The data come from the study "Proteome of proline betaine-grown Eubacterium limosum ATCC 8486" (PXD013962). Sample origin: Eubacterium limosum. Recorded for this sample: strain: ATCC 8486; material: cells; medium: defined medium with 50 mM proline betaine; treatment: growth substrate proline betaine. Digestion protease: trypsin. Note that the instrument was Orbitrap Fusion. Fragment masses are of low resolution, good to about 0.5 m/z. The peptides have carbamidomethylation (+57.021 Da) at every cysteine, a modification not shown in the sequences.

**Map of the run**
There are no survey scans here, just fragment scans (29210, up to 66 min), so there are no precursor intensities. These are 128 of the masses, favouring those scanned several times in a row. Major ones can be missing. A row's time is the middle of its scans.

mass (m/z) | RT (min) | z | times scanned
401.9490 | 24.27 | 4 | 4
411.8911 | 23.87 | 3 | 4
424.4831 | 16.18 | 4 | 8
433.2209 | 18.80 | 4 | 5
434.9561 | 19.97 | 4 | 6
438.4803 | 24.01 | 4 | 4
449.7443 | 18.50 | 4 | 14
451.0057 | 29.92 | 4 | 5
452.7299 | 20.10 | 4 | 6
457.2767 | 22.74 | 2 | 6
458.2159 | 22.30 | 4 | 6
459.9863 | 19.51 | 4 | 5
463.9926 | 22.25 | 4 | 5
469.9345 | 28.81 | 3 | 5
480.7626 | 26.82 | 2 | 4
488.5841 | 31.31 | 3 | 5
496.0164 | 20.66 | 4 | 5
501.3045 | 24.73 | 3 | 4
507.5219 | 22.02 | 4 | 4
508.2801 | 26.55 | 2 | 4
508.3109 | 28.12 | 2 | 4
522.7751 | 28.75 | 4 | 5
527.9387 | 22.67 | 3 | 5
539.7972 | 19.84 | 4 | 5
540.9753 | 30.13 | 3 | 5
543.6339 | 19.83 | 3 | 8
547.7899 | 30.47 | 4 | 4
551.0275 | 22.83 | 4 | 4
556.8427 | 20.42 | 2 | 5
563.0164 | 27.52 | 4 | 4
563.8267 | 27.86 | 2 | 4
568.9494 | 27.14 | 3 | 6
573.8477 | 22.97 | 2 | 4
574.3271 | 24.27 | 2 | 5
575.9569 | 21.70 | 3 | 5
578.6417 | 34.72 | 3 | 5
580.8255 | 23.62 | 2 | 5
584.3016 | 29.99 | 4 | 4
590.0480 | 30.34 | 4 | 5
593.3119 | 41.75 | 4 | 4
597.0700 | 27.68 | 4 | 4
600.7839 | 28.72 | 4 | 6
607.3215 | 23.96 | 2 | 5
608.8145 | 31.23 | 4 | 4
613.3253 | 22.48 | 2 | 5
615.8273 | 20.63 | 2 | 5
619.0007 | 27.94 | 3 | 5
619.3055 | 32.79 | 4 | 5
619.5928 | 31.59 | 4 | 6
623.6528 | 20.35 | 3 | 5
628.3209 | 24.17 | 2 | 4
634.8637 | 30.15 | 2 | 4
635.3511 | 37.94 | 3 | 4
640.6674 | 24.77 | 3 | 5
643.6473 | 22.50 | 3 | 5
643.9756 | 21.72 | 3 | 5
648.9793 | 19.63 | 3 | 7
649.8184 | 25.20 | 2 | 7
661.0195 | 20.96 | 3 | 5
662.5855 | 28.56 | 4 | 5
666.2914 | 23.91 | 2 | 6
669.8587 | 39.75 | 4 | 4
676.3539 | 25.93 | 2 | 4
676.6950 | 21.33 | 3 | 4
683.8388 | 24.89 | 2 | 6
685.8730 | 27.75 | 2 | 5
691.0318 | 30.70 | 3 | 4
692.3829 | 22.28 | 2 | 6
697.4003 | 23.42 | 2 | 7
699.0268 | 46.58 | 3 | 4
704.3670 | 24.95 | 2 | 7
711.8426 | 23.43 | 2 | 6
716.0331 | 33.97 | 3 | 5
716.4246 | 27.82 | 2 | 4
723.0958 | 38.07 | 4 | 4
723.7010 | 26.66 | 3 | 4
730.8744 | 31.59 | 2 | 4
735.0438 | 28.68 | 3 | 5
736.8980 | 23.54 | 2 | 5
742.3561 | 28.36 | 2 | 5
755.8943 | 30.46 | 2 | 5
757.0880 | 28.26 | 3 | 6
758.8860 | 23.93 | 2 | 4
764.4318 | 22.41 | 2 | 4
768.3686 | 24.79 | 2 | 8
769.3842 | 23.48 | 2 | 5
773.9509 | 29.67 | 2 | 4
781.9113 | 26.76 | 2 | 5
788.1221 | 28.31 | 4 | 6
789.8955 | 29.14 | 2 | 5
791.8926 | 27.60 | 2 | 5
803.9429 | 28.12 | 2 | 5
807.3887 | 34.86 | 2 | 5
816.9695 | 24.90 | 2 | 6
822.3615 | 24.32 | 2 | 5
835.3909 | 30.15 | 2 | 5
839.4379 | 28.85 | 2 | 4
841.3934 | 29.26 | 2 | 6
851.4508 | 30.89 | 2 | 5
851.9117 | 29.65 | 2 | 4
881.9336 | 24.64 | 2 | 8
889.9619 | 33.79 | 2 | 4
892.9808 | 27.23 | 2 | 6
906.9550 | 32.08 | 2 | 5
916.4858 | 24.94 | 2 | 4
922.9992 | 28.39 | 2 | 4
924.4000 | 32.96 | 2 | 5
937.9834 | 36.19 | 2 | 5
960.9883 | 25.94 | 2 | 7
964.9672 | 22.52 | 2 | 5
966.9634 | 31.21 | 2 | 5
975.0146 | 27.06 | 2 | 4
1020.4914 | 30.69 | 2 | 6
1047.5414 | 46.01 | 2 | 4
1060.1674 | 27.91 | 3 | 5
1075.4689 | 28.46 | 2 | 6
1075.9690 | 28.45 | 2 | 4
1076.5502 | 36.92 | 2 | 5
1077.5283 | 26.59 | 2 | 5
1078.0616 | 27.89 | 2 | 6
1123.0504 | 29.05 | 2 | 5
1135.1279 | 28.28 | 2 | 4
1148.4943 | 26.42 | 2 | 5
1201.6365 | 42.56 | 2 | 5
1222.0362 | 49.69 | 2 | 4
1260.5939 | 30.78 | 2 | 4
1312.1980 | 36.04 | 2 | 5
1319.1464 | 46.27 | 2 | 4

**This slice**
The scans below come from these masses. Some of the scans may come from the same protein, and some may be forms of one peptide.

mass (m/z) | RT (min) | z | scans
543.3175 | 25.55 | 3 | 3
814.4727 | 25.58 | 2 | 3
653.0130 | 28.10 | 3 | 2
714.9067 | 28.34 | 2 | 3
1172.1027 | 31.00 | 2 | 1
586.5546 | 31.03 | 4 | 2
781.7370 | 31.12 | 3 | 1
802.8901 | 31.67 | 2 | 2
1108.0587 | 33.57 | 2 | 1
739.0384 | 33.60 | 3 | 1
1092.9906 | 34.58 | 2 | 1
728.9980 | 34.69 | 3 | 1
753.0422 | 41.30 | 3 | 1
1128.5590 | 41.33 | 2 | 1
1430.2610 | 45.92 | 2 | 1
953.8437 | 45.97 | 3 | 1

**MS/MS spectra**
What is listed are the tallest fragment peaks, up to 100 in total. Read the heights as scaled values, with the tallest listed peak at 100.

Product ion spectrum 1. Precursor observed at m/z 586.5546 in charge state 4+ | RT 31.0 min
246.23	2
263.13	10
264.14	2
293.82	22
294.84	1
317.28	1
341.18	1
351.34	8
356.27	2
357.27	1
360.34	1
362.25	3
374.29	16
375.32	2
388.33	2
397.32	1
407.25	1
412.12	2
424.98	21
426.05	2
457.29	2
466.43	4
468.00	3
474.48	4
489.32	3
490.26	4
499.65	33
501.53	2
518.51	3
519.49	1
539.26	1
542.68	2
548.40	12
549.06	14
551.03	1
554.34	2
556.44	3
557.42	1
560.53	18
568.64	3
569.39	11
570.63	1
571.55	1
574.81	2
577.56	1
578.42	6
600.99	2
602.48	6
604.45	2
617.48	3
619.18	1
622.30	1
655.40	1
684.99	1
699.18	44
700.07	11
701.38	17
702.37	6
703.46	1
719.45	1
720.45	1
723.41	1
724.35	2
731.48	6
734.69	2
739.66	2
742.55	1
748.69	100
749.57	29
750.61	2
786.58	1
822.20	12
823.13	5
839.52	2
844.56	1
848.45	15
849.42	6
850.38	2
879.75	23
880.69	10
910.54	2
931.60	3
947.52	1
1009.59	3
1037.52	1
Explained peaks: 293.82 y5++; 351.34 y6++; 374.29 y3+; 375.32 y3+ 13C; 424.98 y7++; 468.00 b8++; 474.48 y8++; 489.32 y4+; 499.65 b13+++; 518.51 b9++; 548.40 b14+++; 604.45 y10++; 617.48 b11++; 699.18 b12++; 701.38 y6+; 702.37 y6+ 13C; 748.69 b13++; 822.20 b14++; 848.45 y7+; 849.42 y7+ 13C; 879.75 b15++
Best hit: KAHELELLTTPYVFDPDQAR
Confidence: 99%
Lower-ranked matches: n/a
Protein: Phosphoenolpyruvate hydrolase family protein (B2M23_05605, A0AAC9QSX3)

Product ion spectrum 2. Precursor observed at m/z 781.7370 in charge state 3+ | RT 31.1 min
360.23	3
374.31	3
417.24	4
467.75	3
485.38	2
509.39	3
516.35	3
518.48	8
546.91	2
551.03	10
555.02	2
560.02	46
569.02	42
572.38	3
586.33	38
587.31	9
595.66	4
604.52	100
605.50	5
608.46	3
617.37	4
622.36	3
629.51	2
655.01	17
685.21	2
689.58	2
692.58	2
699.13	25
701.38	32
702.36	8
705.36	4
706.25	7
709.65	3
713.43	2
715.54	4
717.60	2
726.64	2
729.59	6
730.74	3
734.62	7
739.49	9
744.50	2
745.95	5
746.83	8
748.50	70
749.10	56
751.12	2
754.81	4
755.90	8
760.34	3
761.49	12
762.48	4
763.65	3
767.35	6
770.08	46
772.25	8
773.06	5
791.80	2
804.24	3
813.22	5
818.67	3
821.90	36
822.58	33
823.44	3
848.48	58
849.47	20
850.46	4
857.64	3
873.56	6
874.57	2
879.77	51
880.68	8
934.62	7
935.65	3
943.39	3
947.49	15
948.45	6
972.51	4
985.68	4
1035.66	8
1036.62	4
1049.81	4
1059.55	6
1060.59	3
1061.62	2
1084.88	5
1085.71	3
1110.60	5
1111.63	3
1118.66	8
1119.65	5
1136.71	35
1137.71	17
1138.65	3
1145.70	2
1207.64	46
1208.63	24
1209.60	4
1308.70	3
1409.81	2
The same neutral mass as scan 1, in a different charge state and at about the same time. The peaks in common include scan 1's b12++, b13++, b14++, b15++, y3+, y6+, y7+ and y10++.
Explained peaks: 374.31 y3+; 518.48 b9++; 560.02 b10-H2O++; 569.02 b10++; 586.33 y5+; 587.31 y5+ 13C; 604.52 y10++; 617.37 b11++; 655.01 y11++; 699.13 b12++; 701.38 y6+; 702.36 y6+ 13C; 705.36 y12++; 739.49 b13-H2O++ or y19+++; 748.50 b13++; 818.67 y14++; 821.90 b14++; 848.48 y7+; 849.47 y7+ 13C; 879.77 b15++; 934.62 b8+; 935.65 b8+ 13C; 947.49 y8+; 948.45 y8+ 13C; 985.68 b17++; 1035.66 b9+; 1036.62 b9+ 13C; 1110.60 y9+; 1111.63 y9+ 13C; 1118.66 b10-H2O+; 1136.71 b10+; 1137.71 b10+ 13C; 1207.64 y10+; 1208.63 y10+ 13C; 1308.70 y11+; 1409.81 y12+
Best hit: KAHELELLTTPYVFDPDQAR
Confidence: 99%
Lower-ranked matches: n/a
Protein: Phosphoenolpyruvate hydrolase family protein (B2M23_05605, A0AAC9QSX3)

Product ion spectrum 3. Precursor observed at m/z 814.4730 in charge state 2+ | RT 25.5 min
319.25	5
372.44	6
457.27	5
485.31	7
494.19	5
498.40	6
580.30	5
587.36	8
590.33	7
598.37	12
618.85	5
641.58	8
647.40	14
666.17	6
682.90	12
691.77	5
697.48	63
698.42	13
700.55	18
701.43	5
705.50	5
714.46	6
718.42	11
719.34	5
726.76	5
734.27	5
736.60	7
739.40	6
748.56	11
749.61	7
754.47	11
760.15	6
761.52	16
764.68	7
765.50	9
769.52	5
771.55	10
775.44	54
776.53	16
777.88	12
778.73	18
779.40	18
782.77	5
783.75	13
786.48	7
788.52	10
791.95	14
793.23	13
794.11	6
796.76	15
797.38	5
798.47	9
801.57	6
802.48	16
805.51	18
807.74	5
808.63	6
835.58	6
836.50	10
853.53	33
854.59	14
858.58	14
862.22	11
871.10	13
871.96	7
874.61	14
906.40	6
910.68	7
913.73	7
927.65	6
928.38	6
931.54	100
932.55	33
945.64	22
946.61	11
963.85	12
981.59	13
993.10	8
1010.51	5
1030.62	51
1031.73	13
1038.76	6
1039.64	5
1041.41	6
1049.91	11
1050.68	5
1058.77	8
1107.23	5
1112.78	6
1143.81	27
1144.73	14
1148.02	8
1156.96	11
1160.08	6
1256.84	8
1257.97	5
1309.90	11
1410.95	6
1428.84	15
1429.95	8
Explained peaks: 319.25 y3+; 457.27 a5+; 485.31 b5+; 580.30 b6-H2O+; 590.33 y6+; 598.37 b6+; 647.40 y7+; 697.48 b7+; 698.42 b7+ 13C; 718.42 y8+; 719.34 y8+ 13C; 736.60 b8-H2O+; 754.47 b8+; 775.44 y9+; 776.53 y9+ 13C; 805.51 precursor-H2O++; 835.58 b9-H2O+; 836.50 b9-NH3+; 853.53 b9+; 854.59 b9+ 13C; 874.61 y10+; 910.68 b10+; 931.54 y11+; 932.55 y11+ 13C; 981.59 b11+; 1030.62 y12+; 1031.73 y12+ 13C; 1038.76 b12+; 1143.81 y13+; 1144.73 y13+ 13C; 1256.84 y14+; 1257.97 y14+ 13C; 1309.90 b15+; 1428.84 y16+; 1429.95 y16+ 13C
Best hit: AKGDILVGVGAGTGITAK
Confidence: 99%
Lower-ranked matches: n/a
Protein: Phosphoenolpyruvate hydrolase family protein (B2M23_05605, A0AAC9QSX3)

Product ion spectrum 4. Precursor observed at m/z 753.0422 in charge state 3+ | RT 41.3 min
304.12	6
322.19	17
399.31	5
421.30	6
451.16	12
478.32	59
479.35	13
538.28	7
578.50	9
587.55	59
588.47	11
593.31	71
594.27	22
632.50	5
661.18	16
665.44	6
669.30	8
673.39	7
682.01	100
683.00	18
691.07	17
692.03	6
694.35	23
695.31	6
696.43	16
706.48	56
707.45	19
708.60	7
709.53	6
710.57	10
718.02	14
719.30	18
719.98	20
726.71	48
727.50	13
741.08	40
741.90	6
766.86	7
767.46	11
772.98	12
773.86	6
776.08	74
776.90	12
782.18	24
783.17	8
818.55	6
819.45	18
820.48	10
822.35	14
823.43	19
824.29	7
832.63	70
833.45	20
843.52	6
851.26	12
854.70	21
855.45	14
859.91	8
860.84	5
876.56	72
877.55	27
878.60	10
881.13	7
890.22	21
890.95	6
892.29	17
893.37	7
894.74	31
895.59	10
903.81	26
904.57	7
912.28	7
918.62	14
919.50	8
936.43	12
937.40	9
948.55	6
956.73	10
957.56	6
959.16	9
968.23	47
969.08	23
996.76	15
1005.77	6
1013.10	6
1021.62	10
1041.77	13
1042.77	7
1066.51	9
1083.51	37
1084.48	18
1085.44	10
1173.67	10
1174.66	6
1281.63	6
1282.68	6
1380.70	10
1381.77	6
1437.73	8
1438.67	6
Explained peaks: 304.12 b3+; 322.19 y2+; 421.30 y3+; 451.16 b4+; 478.32 y4+; 479.35 y4+ 13C; 538.28 b5+; 578.50 y11-H2O++; 587.55 y11++; 593.31 y5+; 594.27 y5+ 13C; 632.50 b12-H2O++; 661.18 y12++; 682.01 b13-H2O++; 691.07 b13++; 694.35 b7+; 695.31 b7+ 13C; 706.48 y6+; 707.45 y6+ 13C; 710.57 b14-H2O++; 718.02 y13++; 719.30 b14++; 772.98 y14-H2O++; 776.08 b15++; 782.18 y14++; 819.45 y7+; 820.48 y7+ 13C; 822.35 b8+; 832.63 b16++; 876.56 y8+; 877.55 y8+ 13C; 881.13 b17-H2O++; 890.22 b17++; 903.81 y17++; 918.62 b18++; 936.43 b9+; 937.40 b9+ 13C; 959.16 b19-H2O++; 968.23 b19++; 996.76 y19-H2O++; 1005.77 y19++; 1041.77 b20++; 1066.51 b10-NH3+; 1083.51 b10+; 1084.48 b10+ 13C; 1173.67 y11+; 1174.66 y11+ 13C; 1281.63 b12+; 1282.68 b12+ 13C; 1380.70 b13+; 1381.77 b13+ 13C; 1437.73 b14+; 1438.67 b14+ 13C
Best hit: DMGFSGVQNFPTVGLIDGVFR selected as M+1
Confidence: 99%
Lower-ranked matches: n/a
Protein: Phosphoenolpyruvate hydrolase family protein (B2M23_05605, A0AAC9QSX3)

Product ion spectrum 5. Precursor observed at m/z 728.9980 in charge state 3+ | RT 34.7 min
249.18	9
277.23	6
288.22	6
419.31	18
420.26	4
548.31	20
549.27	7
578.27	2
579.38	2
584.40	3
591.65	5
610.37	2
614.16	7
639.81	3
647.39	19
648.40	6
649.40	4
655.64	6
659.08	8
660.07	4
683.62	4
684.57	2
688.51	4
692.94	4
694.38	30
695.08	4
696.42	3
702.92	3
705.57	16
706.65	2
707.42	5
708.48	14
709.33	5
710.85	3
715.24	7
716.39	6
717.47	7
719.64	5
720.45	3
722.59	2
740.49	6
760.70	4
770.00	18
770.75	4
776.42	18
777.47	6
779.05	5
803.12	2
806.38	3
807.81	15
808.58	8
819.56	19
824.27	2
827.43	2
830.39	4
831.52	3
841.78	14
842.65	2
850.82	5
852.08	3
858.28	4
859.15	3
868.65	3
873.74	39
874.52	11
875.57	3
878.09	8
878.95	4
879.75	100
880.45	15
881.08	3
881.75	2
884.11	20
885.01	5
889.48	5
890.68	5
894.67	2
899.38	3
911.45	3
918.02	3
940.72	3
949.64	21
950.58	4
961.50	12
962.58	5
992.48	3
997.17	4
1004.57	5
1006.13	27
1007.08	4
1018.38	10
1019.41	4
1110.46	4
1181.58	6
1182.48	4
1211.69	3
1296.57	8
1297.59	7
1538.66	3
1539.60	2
Explained peaks: 288.22 y2+; 419.31 y3+; 420.26 y3+ 13C; 548.31 y4+; 549.27 y4+ 13C; 584.40 y9++; 647.39 y5+; 648.40 y5+ 13C; 705.57 b12++; 770.00 b13++; 776.42 y6+; 777.47 y6+ 13C; 819.56 b14++; 830.39 b7+; 884.11 b15++; 889.48 y7+; 949.64 b16++; 961.50 b8+; 962.58 b8+ 13C; 1004.57 y8+; 1006.13 b17++; 1018.38 b9+; 1019.41 b9+ 13C; 1181.58 b10+; 1182.48 b10+ 13C; 1296.57 b11+; 1297.59 b11+ 13C; 1538.66 b13+; 1539.60 b13+ 13C
Best hit: QNLEETDMGYDLEVEMIR
Confidence: 99%
Lower-ranked matches: n/a
Protein: Phosphoenolpyruvate hydrolase family protein (B2M23_05605, A0AAC9QSX3)

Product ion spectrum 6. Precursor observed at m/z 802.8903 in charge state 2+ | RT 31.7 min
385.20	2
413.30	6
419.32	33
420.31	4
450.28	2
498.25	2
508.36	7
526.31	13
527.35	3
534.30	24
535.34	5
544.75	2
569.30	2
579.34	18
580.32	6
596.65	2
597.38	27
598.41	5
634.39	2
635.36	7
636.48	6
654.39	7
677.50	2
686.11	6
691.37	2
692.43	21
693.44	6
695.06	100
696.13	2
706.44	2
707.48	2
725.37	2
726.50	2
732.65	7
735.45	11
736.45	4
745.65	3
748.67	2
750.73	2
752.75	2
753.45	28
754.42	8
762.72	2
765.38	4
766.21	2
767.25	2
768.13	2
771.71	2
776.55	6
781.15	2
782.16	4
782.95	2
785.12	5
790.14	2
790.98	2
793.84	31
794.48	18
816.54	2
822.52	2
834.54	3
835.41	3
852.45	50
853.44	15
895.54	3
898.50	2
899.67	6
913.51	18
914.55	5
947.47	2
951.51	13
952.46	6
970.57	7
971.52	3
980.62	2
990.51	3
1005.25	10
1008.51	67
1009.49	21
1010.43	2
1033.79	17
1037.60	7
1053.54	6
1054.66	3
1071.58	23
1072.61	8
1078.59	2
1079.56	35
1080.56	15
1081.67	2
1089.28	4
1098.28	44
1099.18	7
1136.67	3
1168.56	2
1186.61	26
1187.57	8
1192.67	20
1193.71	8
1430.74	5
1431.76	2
Explained peaks: 385.20 a4+; 413.30 b4+; 419.32 y3+; 420.31 y3+ 13C; 508.36 b5-H2O+; 526.31 b5+; 527.35 b5+ 13C; 534.30 y4+; 535.34 y4+ 13C; 579.34 b6-H2O+; 580.32 b6-H2O+ 13C; 597.38 b6+; 598.41 b6+ 13C; 635.36 y5+; 654.39 b7+; 692.43 y6+; 693.44 y6+ 13C; 695.06 y13++; 735.45 b8-H2O+; 736.45 b8-H2O+ 13C; 753.45 b8+; 754.42 b8+ 13C; 793.84 precursor-H2O++; 852.45 y7+; 853.44 y7+ 13C; 895.54 b9-H2O+; 913.51 b9+; 914.55 b9+ 13C; 951.51 y8+; 970.57 b10+; 971.52 b10+ 13C; 990.51 y9-H2O+; 1008.51 y9+; 1009.49 y9+ 13C; 1053.54 b11-H2O+; 1054.66 b11-H2O+ 13C; 1071.58 b11+; 1072.61 b11+ 13C; 1079.56 y10+; 1080.56 y10+ 13C; 1168.56 b12-H2O+; 1186.61 b12+; 1187.57 b12+ 13C; 1192.67 y11+; 1193.71 y11+ 13C; 1430.74 b14+; 1431.76 b14+ 13C
Best hit: DTPVLAGVCGTDPFR
Confidence: 99%
Lower-ranked matches: n/a
Protein: Phosphoenolpyruvate hydrolase family protein (B2M23_05605, A0AAC9QSX3)

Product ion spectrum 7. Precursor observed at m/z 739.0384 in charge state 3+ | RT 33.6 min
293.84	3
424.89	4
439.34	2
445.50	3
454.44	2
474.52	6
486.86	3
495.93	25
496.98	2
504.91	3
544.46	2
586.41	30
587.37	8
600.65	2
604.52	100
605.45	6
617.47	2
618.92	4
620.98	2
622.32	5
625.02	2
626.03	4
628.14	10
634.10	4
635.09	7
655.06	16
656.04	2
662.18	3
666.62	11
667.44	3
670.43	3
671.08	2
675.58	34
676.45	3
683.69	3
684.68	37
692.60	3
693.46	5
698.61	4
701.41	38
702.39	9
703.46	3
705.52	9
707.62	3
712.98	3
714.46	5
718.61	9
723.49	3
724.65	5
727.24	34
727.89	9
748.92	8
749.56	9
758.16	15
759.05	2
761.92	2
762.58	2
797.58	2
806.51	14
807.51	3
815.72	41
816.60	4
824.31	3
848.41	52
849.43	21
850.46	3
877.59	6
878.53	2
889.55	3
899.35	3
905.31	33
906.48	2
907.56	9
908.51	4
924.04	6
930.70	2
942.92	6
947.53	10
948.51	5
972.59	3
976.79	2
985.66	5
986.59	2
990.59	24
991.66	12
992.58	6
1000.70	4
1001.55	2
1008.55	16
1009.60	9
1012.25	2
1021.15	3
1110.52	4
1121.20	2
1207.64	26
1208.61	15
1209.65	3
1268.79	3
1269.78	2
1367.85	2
Relative to scan 2, this peptide measures about 128.10 Da lighter. Recurring here: scan 2's y6+, y7+, y8+, y9+, y10+, y10++, y11++ and y12++. Shifted by that mass, divided by the ion's charge: scan 2's b8+ to 806.51 (b7+ here), b9+ to 907.56 (b8+ here), b10+ to 1008.55 (b9+ here), b10++ to 504.91 (b9++ here), b13++ to 684.68 (b12++ here).
Explained peaks: 495.93 b9-H2O++; 504.91 b9++; 586.41 y5+; 587.37 y5+ 13C; 604.52 y10++; 655.06 y11++; 675.58 b12-H2O++; 684.68 b12++; 693.46 b6+; 701.41 y6+; 702.39 y6+ 13C; 705.52 y12++; 758.16 b13++; 761.92 y13++; 806.51 b7+; 807.51 b7+ 13C; 815.72 b14++; 848.41 y7+; 849.43 y7+ 13C; 889.55 b8-H2O+; 907.56 b8+; 908.51 b8+ 13C; 947.53 y8+; 948.51 y8+ 13C; 985.66 b17++; 990.59 b9-H2O+; 991.66 b9-H2O+ 13C; 1008.55 b9+; 1009.60 b9+ 13C; 1021.15 b18++; 1110.52 y9+; 1207.64 y10+; 1208.61 y10+ 13C; 1268.79 b11+; 1269.78 b11+ 13C; 1367.85 b12+
Best hit: AHELELLTTPYVFDPDQAR
Confidence: 99%
Lower-ranked matches: n/a
Protein: Phosphoenolpyruvate hydrolase family protein (B2M23_05605, A0AAC9QSX3)

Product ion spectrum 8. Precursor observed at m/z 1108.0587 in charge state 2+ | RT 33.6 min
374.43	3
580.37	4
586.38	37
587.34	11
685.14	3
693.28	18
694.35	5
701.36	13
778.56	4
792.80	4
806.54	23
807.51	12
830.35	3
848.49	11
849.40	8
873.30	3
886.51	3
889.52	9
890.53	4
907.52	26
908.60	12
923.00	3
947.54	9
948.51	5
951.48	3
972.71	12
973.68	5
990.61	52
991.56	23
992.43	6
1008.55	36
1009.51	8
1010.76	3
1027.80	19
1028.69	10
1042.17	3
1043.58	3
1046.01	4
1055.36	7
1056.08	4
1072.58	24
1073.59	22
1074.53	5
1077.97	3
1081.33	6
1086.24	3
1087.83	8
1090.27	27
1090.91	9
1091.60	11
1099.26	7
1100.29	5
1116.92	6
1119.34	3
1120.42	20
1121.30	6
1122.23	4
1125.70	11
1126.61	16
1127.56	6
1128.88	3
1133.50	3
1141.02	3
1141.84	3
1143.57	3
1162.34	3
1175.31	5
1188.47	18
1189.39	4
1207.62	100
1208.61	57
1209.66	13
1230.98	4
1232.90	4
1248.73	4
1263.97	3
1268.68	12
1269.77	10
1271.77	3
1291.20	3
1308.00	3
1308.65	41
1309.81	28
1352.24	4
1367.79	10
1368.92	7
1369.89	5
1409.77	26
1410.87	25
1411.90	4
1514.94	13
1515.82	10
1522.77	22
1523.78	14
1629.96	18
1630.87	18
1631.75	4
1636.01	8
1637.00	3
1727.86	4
The same neutral mass as scan 7, at another charge and at about the same time. Recurring here: scan 7's b9+, b11+, b12+, y5+, y6+, y7+, y8+ and y10+.
Explained peaks: 580.37 b5+; 586.38 y5+; 587.34 y5+ 13C; 693.28 b6+; 694.35 b6+ 13C; 701.36 y6+; 778.56 a7+; 806.54 b7+; 807.51 b7+ 13C; 830.35 y7-H2O+; 848.49 y7+; 889.52 b8-H2O+; 907.52 b8+; 908.60 b8+ 13C; 947.54 y8+; 948.51 y8+ 13C; 990.61 b9-H2O+; 991.56 b9-H2O+ 13C; 1008.55 b9+; 1009.51 b9+ 13C; 1072.58 y18++; 1099.26 precursor-H2O++; 1207.62 y10+; 1208.61 y10+ 13C; 1268.68 b11+; 1269.77 b11+ 13C; 1308.65 y11+; 1309.81 y11+ 13C; 1367.79 b12+; 1368.92 b12+ 13C; 1409.77 y12+; 1410.87 y12+ 13C; 1514.94 b13+; 1515.82 b13+ 13C; 1522.77 y13+; 1523.78 y13+ 13C; 1629.96 b14+; 1630.87 b14+ 13C; 1636.01 y14+; 1637.00 y14+ 13C
Best hit: AHELELLTTPYVFDPDQAR
Confidence: 99%
Lower-ranked matches: n/a
Protein: Phosphoenolpyruvate hydrolase family protein (B2M23_05605, A0AAC9QSX3)

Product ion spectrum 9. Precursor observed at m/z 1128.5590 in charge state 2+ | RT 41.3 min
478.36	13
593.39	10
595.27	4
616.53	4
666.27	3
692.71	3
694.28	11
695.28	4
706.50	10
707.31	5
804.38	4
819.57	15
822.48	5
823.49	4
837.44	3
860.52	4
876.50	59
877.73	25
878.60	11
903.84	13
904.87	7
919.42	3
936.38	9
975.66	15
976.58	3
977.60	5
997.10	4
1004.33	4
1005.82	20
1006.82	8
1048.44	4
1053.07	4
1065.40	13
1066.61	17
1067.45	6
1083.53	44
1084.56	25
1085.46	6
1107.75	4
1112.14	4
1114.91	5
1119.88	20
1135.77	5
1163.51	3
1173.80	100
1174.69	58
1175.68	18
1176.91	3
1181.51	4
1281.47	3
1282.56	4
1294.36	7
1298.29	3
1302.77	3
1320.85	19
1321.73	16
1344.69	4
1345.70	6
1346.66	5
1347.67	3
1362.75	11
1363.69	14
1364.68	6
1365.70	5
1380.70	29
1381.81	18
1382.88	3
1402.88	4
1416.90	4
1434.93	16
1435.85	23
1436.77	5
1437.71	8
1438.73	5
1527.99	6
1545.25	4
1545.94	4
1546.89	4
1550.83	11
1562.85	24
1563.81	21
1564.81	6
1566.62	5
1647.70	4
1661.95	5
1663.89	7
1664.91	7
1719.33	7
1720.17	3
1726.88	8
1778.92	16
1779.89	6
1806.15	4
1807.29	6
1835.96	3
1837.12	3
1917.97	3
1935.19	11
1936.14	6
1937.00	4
Explained peaks: 478.36 y4+; 593.39 y5+; 595.27 b6+; 666.27 a7+; 694.28 b7+; 695.28 b7+ 13C; 706.50 y6+; 707.31 y6+ 13C; 804.38 b8-H2O+; 819.57 y7+; 822.48 b8+; 876.50 y8+; 903.84 y17++; 919.42 b9-NH3+; 936.38 b9+; 975.66 y9+; 976.58 y9+ 13C; 1005.82 y19++; 1083.53 b10+; 1084.56 b10+ 13C; 1119.88 precursor-H2O++; 1163.51 b11-NH3+; 1173.80 y11+; 1174.69 y11+ 13C; 1302.77 y12-H2O+; 1320.85 y12+; 1321.73 y12+ 13C; 1362.75 b13-H2O+; 1363.69 b13-NH3+; 1364.68 b13-NH3+ 13C; 1380.70 b13+; 1381.81 b13+ 13C; 1416.90 y13-H2O+; 1434.93 y13+; 1437.71 b14+; 1438.73 b14+ 13C; 1545.94 y14-NH3+; 1546.89 y14-NH3+ 13C; 1550.83 b15+; 1562.85 y14+; 1563.81 y14+ 13C; 1661.95 y15+; 1663.89 b16+; 1664.91 b16+ 13C; 1778.92 b17+; 1779.89 b17+ 13C; 1806.15 y17+; 1807.29 y17+ 13C; 1835.96 b18+; 1837.12 b18+ 13C; 1917.97 b19-NH3+; 1935.19 b19+ or y18-H2O+
Best hit: DMGFSGVQNFPTVGLIDGVFR
Confidence: 99%
Lower-ranked matches: n/a
Protein: Phosphoenolpyruvate hydrolase family protein (B2M23_05605, A0AAC9QSX3)

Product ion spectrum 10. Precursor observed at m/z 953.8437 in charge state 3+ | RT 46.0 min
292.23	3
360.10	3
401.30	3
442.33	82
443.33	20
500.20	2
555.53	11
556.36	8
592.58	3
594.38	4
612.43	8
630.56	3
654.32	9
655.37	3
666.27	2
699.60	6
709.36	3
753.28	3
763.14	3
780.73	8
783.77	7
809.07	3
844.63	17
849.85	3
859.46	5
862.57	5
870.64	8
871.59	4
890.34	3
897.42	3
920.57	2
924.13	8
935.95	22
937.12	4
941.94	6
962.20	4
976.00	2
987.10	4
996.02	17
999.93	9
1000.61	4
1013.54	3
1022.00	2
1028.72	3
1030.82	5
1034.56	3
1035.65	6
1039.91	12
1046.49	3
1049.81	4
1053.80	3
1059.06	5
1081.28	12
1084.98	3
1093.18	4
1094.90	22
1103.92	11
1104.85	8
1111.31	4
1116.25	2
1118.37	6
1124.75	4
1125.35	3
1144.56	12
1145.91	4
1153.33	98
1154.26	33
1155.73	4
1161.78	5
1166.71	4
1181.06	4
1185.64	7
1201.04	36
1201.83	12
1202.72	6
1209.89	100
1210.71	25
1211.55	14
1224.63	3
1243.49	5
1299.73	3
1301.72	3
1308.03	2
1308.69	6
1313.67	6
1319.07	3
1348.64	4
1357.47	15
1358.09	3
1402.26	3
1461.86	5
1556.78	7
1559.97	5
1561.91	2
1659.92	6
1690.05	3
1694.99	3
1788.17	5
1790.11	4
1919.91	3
Explained peaks: 442.33 y4+; 443.33 y4+ 13C; 555.53 y5+; 594.38 b7-H2O+; 612.43 b7+; 654.32 y6+; 655.37 y6+ 13C; 699.60 b8+; 844.63 b9-H2O+; 862.57 b9+; 870.64 y8+; 871.59 y8+ 13C; 999.93 y19++; 1034.56 b11+; 1081.28 y20++; 1094.90 b22-H2O++; 1103.92 b22++; 1124.75 y21++; 1144.56 b23-H2O++ or b23-NH3++; 1153.33 b23++; 1201.04 b24-H2O++; 1209.89 b24++; 1301.72 y25++; 1357.47 b27++; 1559.97 b16+; 1788.17 b18+
Best hit: GSLAGLLSYGDANQIVVEMASEVLPVVK
Confidence: 99%
Lower-ranked matches: n/a
Protein: Phosphoenolpyruvate hydrolase family protein (B2M23_05605, A0AAC9QSX3)

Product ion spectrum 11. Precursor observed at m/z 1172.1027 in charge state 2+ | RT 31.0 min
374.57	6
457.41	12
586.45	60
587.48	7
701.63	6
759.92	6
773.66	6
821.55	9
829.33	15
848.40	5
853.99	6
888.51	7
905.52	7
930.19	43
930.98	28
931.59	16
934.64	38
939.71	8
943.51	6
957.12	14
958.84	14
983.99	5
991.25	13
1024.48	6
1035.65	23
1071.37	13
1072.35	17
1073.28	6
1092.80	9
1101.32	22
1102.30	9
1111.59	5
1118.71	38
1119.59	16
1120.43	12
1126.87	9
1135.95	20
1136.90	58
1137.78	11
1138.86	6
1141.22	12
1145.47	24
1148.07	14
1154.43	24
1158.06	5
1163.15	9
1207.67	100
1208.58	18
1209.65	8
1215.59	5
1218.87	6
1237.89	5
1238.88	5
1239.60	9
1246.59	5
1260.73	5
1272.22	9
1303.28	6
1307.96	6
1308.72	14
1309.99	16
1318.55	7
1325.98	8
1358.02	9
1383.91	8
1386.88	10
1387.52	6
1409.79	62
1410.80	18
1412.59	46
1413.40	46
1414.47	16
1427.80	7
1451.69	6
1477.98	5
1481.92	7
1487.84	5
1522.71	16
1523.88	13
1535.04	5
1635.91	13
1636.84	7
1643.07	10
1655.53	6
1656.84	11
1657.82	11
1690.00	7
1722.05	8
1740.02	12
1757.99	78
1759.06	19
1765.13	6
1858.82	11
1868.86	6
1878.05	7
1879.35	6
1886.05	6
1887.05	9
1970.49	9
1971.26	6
Same neutral mass as scan 2, in a different charge state and at about the same time. The peaks in common include that scan's b8+, b9+, b10+, y5+, y7+, y10+, y11+ and y12+.
Explained peaks: 586.45 y5+; 587.48 y5+ 13C; 821.55 b7+; 848.40 y7+; 934.64 b8+; 939.71 y16++; 1035.65 b9+; 1118.71 b10-H2O+; 1119.59 b10-H2O+ 13C; 1136.90 b10+; 1137.78 b10+ 13C; 1163.15 precursor-H2O++; 1207.67 y10+; 1208.58 y10+ 13C; 1308.72 y11+; 1409.79 y12+; 1410.80 y12+ 13C; 1477.98 b13-H2O+; 1522.71 y13+; 1523.88 y13+ 13C; 1635.91 y14+; 1636.84 y14+ 13C; 1643.07 b14+; 1740.02 b15-H2O+; 1757.99 b15+; 1759.06 b15+ 13C; 1878.05 y16+
Best hit: KAHELELLTTPYVFDPDQAR
Confidence: 99%
Lower-ranked matches: n/a
Protein: Phosphoenolpyruvate hydrolase family protein (B2M23_05605, A0AAC9QSX3)

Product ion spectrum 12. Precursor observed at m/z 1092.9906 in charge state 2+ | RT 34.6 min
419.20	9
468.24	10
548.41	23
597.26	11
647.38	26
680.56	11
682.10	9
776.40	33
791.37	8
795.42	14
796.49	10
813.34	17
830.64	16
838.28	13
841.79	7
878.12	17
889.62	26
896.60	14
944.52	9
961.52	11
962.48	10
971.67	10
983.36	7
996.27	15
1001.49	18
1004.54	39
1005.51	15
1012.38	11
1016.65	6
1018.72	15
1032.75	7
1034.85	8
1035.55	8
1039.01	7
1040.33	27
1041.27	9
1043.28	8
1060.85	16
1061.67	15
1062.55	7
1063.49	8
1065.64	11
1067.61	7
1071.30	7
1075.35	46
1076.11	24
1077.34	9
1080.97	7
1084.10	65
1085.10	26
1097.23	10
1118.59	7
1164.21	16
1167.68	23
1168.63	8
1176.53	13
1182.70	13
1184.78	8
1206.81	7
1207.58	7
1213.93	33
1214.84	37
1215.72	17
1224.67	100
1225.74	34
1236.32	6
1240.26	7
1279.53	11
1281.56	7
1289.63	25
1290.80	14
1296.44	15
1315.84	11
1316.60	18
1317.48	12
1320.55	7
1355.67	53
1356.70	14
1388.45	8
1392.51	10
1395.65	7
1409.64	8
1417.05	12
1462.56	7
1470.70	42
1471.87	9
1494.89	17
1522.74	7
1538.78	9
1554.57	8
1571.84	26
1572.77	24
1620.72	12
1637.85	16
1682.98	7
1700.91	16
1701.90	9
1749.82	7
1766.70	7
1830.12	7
Same neutral mass as scan 5, at another charge and at about the same time. Recurring here: scan 5's b11+, b13+, y3+, y4+, y5+, y6+, y7+ and y8+.
Explained peaks: 419.20 y3+; 468.24 b4-NH3+; 548.41 y4+; 597.26 b5-NH3+; 647.38 y5+; 776.40 y6+; 813.34 b7-NH3+; 889.62 y7+; 961.52 b8+; 1001.49 b9-NH3+; 1004.54 y8+; 1005.51 y8+ 13C; 1084.10 precursor-H2O++; 1167.68 y9+; 1168.63 y9+ 13C; 1207.58 y10-NH3+; 1224.67 y10+; 1225.74 y10+ 13C; 1279.53 b11-NH3+; 1296.44 b11+; 1355.67 y11+; 1356.70 y11+ 13C; 1409.64 b12+; 1470.70 y12+; 1471.87 y12+ 13C; 1538.78 b13+; 1571.84 y13+; 1572.77 y13+ 13C; 1620.72 b14-NH3+; 1637.85 b14+; 1700.91 y14+; 1701.90 y14+ 13C; 1749.82 b15-NH3+; 1766.70 b15+
Best hit: QNLEETDMGYDLEVEMIR
Confidence: 99%
Lower-ranked matches: n/a
Protein: Phosphoenolpyruvate hydrolase family protein (B2M23_05605, A0AAC9QSX3)

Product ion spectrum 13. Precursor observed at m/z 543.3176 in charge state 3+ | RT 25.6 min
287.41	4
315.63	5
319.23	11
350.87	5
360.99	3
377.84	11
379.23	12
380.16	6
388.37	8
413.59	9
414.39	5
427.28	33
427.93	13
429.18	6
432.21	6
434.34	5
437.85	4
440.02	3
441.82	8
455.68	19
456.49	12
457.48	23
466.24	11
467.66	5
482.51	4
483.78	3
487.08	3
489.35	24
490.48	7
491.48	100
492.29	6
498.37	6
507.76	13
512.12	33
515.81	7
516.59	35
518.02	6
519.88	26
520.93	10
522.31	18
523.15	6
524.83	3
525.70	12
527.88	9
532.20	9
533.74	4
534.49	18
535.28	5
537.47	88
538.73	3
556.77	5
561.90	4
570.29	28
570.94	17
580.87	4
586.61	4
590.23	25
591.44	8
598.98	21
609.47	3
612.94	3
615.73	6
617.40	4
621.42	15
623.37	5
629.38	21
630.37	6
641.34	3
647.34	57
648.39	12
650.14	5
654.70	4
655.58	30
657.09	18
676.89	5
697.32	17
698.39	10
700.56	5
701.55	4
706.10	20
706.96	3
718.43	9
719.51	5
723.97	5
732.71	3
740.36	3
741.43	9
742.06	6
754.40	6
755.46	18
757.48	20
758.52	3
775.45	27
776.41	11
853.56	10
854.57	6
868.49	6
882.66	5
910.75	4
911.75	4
The same neutral mass as scan 3, in a different charge state and at about the same time. The peaks in common include that scan's b7+, b8+, b9+, y3+, y6+, y7+, y8+ and y9+.
Explained peaks: 319.23 y3+; 377.84 b8++; 427.28 b9++; 432.21 y4+; 455.68 b10++; 466.24 y11++; 489.35 y5+; 490.48 y5+ 13C; 491.48 b11++; 519.88 b12++ or y17+++; 537.47 precursor-H2O+++; 570.29 b13++ or a6+; 590.23 y6+; 598.98 b14++; 629.38 y7-H2O+ or y14++; 647.34 y7+; 648.39 y7+ 13C; 655.58 b15++; 697.32 b7+; 698.39 b7+ 13C; 706.10 b16++ or y16-H2O++; 718.43 y8+; 719.51 y8+ 13C; 741.43 b17++; 754.40 b8+; 775.45 y9+; 776.41 y9+ 13C; 853.56 b9+; 854.57 b9+ 13C
Best hit: AKGDILVGVGAGTGITAK
Confidence: 99%
Lower-ranked matches: n/a
Protein: Phosphoenolpyruvate hydrolase family protein (B2M23_05605, A0AAC9QSX3)

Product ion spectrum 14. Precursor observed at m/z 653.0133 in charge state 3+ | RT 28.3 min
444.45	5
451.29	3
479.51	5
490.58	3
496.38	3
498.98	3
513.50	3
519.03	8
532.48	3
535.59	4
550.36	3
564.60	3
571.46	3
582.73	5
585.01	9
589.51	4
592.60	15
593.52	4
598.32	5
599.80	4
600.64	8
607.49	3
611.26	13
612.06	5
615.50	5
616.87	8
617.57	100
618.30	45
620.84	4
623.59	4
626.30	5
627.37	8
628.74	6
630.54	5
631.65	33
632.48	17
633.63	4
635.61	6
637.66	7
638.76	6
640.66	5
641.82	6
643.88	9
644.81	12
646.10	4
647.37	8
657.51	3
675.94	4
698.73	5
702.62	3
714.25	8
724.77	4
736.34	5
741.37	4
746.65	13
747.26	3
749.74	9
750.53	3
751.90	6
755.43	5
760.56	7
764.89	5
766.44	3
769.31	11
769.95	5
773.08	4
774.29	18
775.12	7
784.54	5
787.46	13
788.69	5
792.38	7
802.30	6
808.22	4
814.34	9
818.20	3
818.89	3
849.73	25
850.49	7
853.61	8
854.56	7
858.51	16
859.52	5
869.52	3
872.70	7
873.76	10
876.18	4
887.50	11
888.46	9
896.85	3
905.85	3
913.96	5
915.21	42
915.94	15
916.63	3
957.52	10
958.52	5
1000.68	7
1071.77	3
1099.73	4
Explained peaks: 592.60 y11++; 647.37 precursor-H2O+++; 749.74 y15++; 774.29 b8+; 775.12 b8+ 13C; 787.46 y7+; 814.34 y16++; 849.73 y17++; 858.51 y8+; 859.52 y8+ 13C; 887.50 b9+; 915.21 y18++; 957.52 y9+; 958.52 y9+ 13C
Best hit: KMAEAGADILVAHMGLTTK
Confidence: 99%
Lower-ranked matches: n/a
Protein: Phosphoenolpyruvate hydrolase family protein (B2M23_05605, A0AAC9QSX3)

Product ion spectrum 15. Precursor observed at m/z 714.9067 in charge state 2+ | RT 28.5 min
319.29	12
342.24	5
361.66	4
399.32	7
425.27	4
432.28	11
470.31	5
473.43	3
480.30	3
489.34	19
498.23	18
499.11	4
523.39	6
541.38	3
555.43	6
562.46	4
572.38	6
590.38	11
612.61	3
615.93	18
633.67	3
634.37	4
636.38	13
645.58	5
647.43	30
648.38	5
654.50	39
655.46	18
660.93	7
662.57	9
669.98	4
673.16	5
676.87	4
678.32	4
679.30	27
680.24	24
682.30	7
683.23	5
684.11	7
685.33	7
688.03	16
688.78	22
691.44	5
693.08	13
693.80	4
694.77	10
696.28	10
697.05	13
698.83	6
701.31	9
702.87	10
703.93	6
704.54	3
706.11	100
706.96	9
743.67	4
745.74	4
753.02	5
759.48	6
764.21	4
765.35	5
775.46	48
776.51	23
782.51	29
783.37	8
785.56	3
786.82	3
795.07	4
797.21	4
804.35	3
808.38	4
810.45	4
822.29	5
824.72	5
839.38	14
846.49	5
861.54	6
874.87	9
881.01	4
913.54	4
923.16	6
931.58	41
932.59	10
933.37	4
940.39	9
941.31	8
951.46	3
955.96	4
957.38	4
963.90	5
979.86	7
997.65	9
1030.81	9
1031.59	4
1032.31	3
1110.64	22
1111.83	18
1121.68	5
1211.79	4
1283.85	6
Relative to scan 13, the neutral mass is about 199.13 Da lighter. The peaks in common include that scan's y3+, y4+, y5+, y6+, y7+ and y9+. Moved by the same mass: scan 13's b7+ to 498.23 (b5+ here), b8+ to 555.43 (b6+ here), b9+ to 654.50 (b7+ here).
Explained peaks: 319.29 y3+; 399.32 b4+; 432.28 y4+; 470.31 a5+; 480.30 b5-H2O+; 489.34 y5+; 498.23 b5+; 499.11 b5+ 13C; 555.43 b6+; 590.38 y6+; 636.38 b7-H2O+; 647.43 y7+; 648.38 y7+ 13C; 654.50 b7+; 655.46 b7+ 13C; 706.11 precursor-H2O++; 775.46 y9+; 776.51 y9+ 13C; 782.51 b9+; 783.37 b9+ 13C; 839.38 b10+; 913.54 y11-H2O+; 931.58 y11+; 932.59 y11+ 13C; 997.65 b12+; 1110.64 b13+; 1111.83 b13+ 13C; 1211.79 b14+
Best hit: GDILVGVGAGTGITAK
Confidence: 99%
Lower-ranked matches: n/a
Protein: Phosphoenolpyruvate hydrolase family protein (B2M23_05605, A0AAC9QSX3)

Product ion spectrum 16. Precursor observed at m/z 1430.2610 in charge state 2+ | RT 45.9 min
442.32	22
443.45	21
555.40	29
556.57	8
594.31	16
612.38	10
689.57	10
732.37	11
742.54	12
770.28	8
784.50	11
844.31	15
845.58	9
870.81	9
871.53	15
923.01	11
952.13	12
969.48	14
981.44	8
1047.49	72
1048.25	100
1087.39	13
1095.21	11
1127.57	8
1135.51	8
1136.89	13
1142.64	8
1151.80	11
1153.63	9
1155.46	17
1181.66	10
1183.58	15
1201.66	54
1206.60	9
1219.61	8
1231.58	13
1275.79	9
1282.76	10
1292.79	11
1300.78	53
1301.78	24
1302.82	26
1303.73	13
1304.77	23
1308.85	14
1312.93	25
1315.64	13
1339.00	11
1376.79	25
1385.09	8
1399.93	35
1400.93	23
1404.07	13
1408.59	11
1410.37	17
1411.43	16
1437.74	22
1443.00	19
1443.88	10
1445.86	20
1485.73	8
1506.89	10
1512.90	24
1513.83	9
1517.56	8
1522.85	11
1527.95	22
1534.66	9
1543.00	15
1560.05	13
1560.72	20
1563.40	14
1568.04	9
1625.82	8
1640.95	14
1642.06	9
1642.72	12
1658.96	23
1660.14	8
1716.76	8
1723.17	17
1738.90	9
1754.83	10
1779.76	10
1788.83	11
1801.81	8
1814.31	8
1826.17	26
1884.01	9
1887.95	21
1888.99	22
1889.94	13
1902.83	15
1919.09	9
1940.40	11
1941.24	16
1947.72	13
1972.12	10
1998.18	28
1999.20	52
Same neutral mass as scan 10, at another charge and at about the same time. The peaks in common include scan 10's b7+, y4+ and y5+.
Explained peaks: 442.32 y4+; 555.40 y5+; 556.57 y5+ 13C; 612.38 b7+; 1201.66 y11+; 1219.61 b13+; 1282.76 y12-H2O+; 1300.78 y12+; 1399.93 y13+; 1400.93 y13+ 13C; 1512.90 y14+; 1513.83 y14+ 13C; 1640.95 y15+ or b17-H2O+; 1658.96 b17+; 1660.14 b17+ 13C; 1826.17 y17+; 1919.09 b19+; 1972.12 b20-H2O+; 1998.18 y19+
Best hit: GSLAGLLSYGDANQIVVEMASEVLPVVK
Confidence: 99%
Lower-ranked matches: n/a
Protein: Phosphoenolpyruvate hydrolase family protein (B2M23_05605, A0AAC9QSX3)

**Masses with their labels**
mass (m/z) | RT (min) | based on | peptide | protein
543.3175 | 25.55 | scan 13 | AKGDILVGVGAGTGITAK | Phosphoenolpyruvate hydrolase family protein (A0AAC9QSX3)
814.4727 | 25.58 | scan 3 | AKGDILVGVGAGTGITAK | Phosphoenolpyruvate hydrolase family protein (A0AAC9QSX3)
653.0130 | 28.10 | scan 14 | KMAEAGADILVAHMGLTTK | Phosphoenolpyruvate hydrolase family protein (A0AAC9QSX3)
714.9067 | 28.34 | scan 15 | GDILVGVGAGTGITAK | Phosphoenolpyruvate hydrolase family protein (A0AAC9QSX3)
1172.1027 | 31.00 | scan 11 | KAHELELLTTPYVFDPDQAR | Phosphoenolpyruvate hydrolase family protein (A0AAC9QSX3)
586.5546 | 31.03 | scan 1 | KAHELELLTTPYVFDPDQAR | Phosphoenolpyruvate hydrolase family protein (A0AAC9QSX3)
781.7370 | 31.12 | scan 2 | KAHELELLTTPYVFDPDQAR | Phosphoenolpyruvate hydrolase family protein (A0AAC9QSX3)
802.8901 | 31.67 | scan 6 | DTPVLAGVCGTDPFR | Phosphoenolpyruvate hydrolase family protein (A0AAC9QSX3)
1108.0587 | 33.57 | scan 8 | AHELELLTTPYVFDPDQAR | Phosphoenolpyruvate hydrolase family protein (A0AAC9QSX3)
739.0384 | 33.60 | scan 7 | AHELELLTTPYVFDPDQAR | Phosphoenolpyruvate hydrolase family protein (A0AAC9QSX3)
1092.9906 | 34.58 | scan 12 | QNLEETDMGYDLEVEMIR | Phosphoenolpyruvate hydrolase family protein (A0AAC9QSX3)
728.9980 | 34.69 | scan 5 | QNLEETDMGYDLEVEMIR | Phosphoenolpyruvate hydrolase family protein (A0AAC9QSX3)
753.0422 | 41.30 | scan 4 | DMGFSGVQNFPTVGLIDGVFR selected as M+1 | Phosphoenolpyruvate hydrolase family protein (A0AAC9QSX3)
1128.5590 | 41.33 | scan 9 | DMGFSGVQNFPTVGLIDGVFR | Phosphoenolpyruvate hydrolase family protein (A0AAC9QSX3)
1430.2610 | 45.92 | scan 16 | GSLAGLLSYGDANQIVVEMASEVLPVVK | Phosphoenolpyruvate hydrolase family protein (A0AAC9QSX3)
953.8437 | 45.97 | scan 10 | GSLAGLLSYGDANQIVVEMASEVLPVVK | Phosphoenolpyruvate hydrolase family protein (A0AAC9QSX3)

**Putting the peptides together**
- Scans 1, 2, 3, 4, 5, 6, 7, 8, 9, 10, 11, 12, 13, 14, 15 and 16: 9 peptides of Phosphoenolpyruvate hydrolase family protein (B2M23_05605, A0AAC9QSX3). These scans cover residues 18-35, 59-101 and 112-189 of its 276 residues.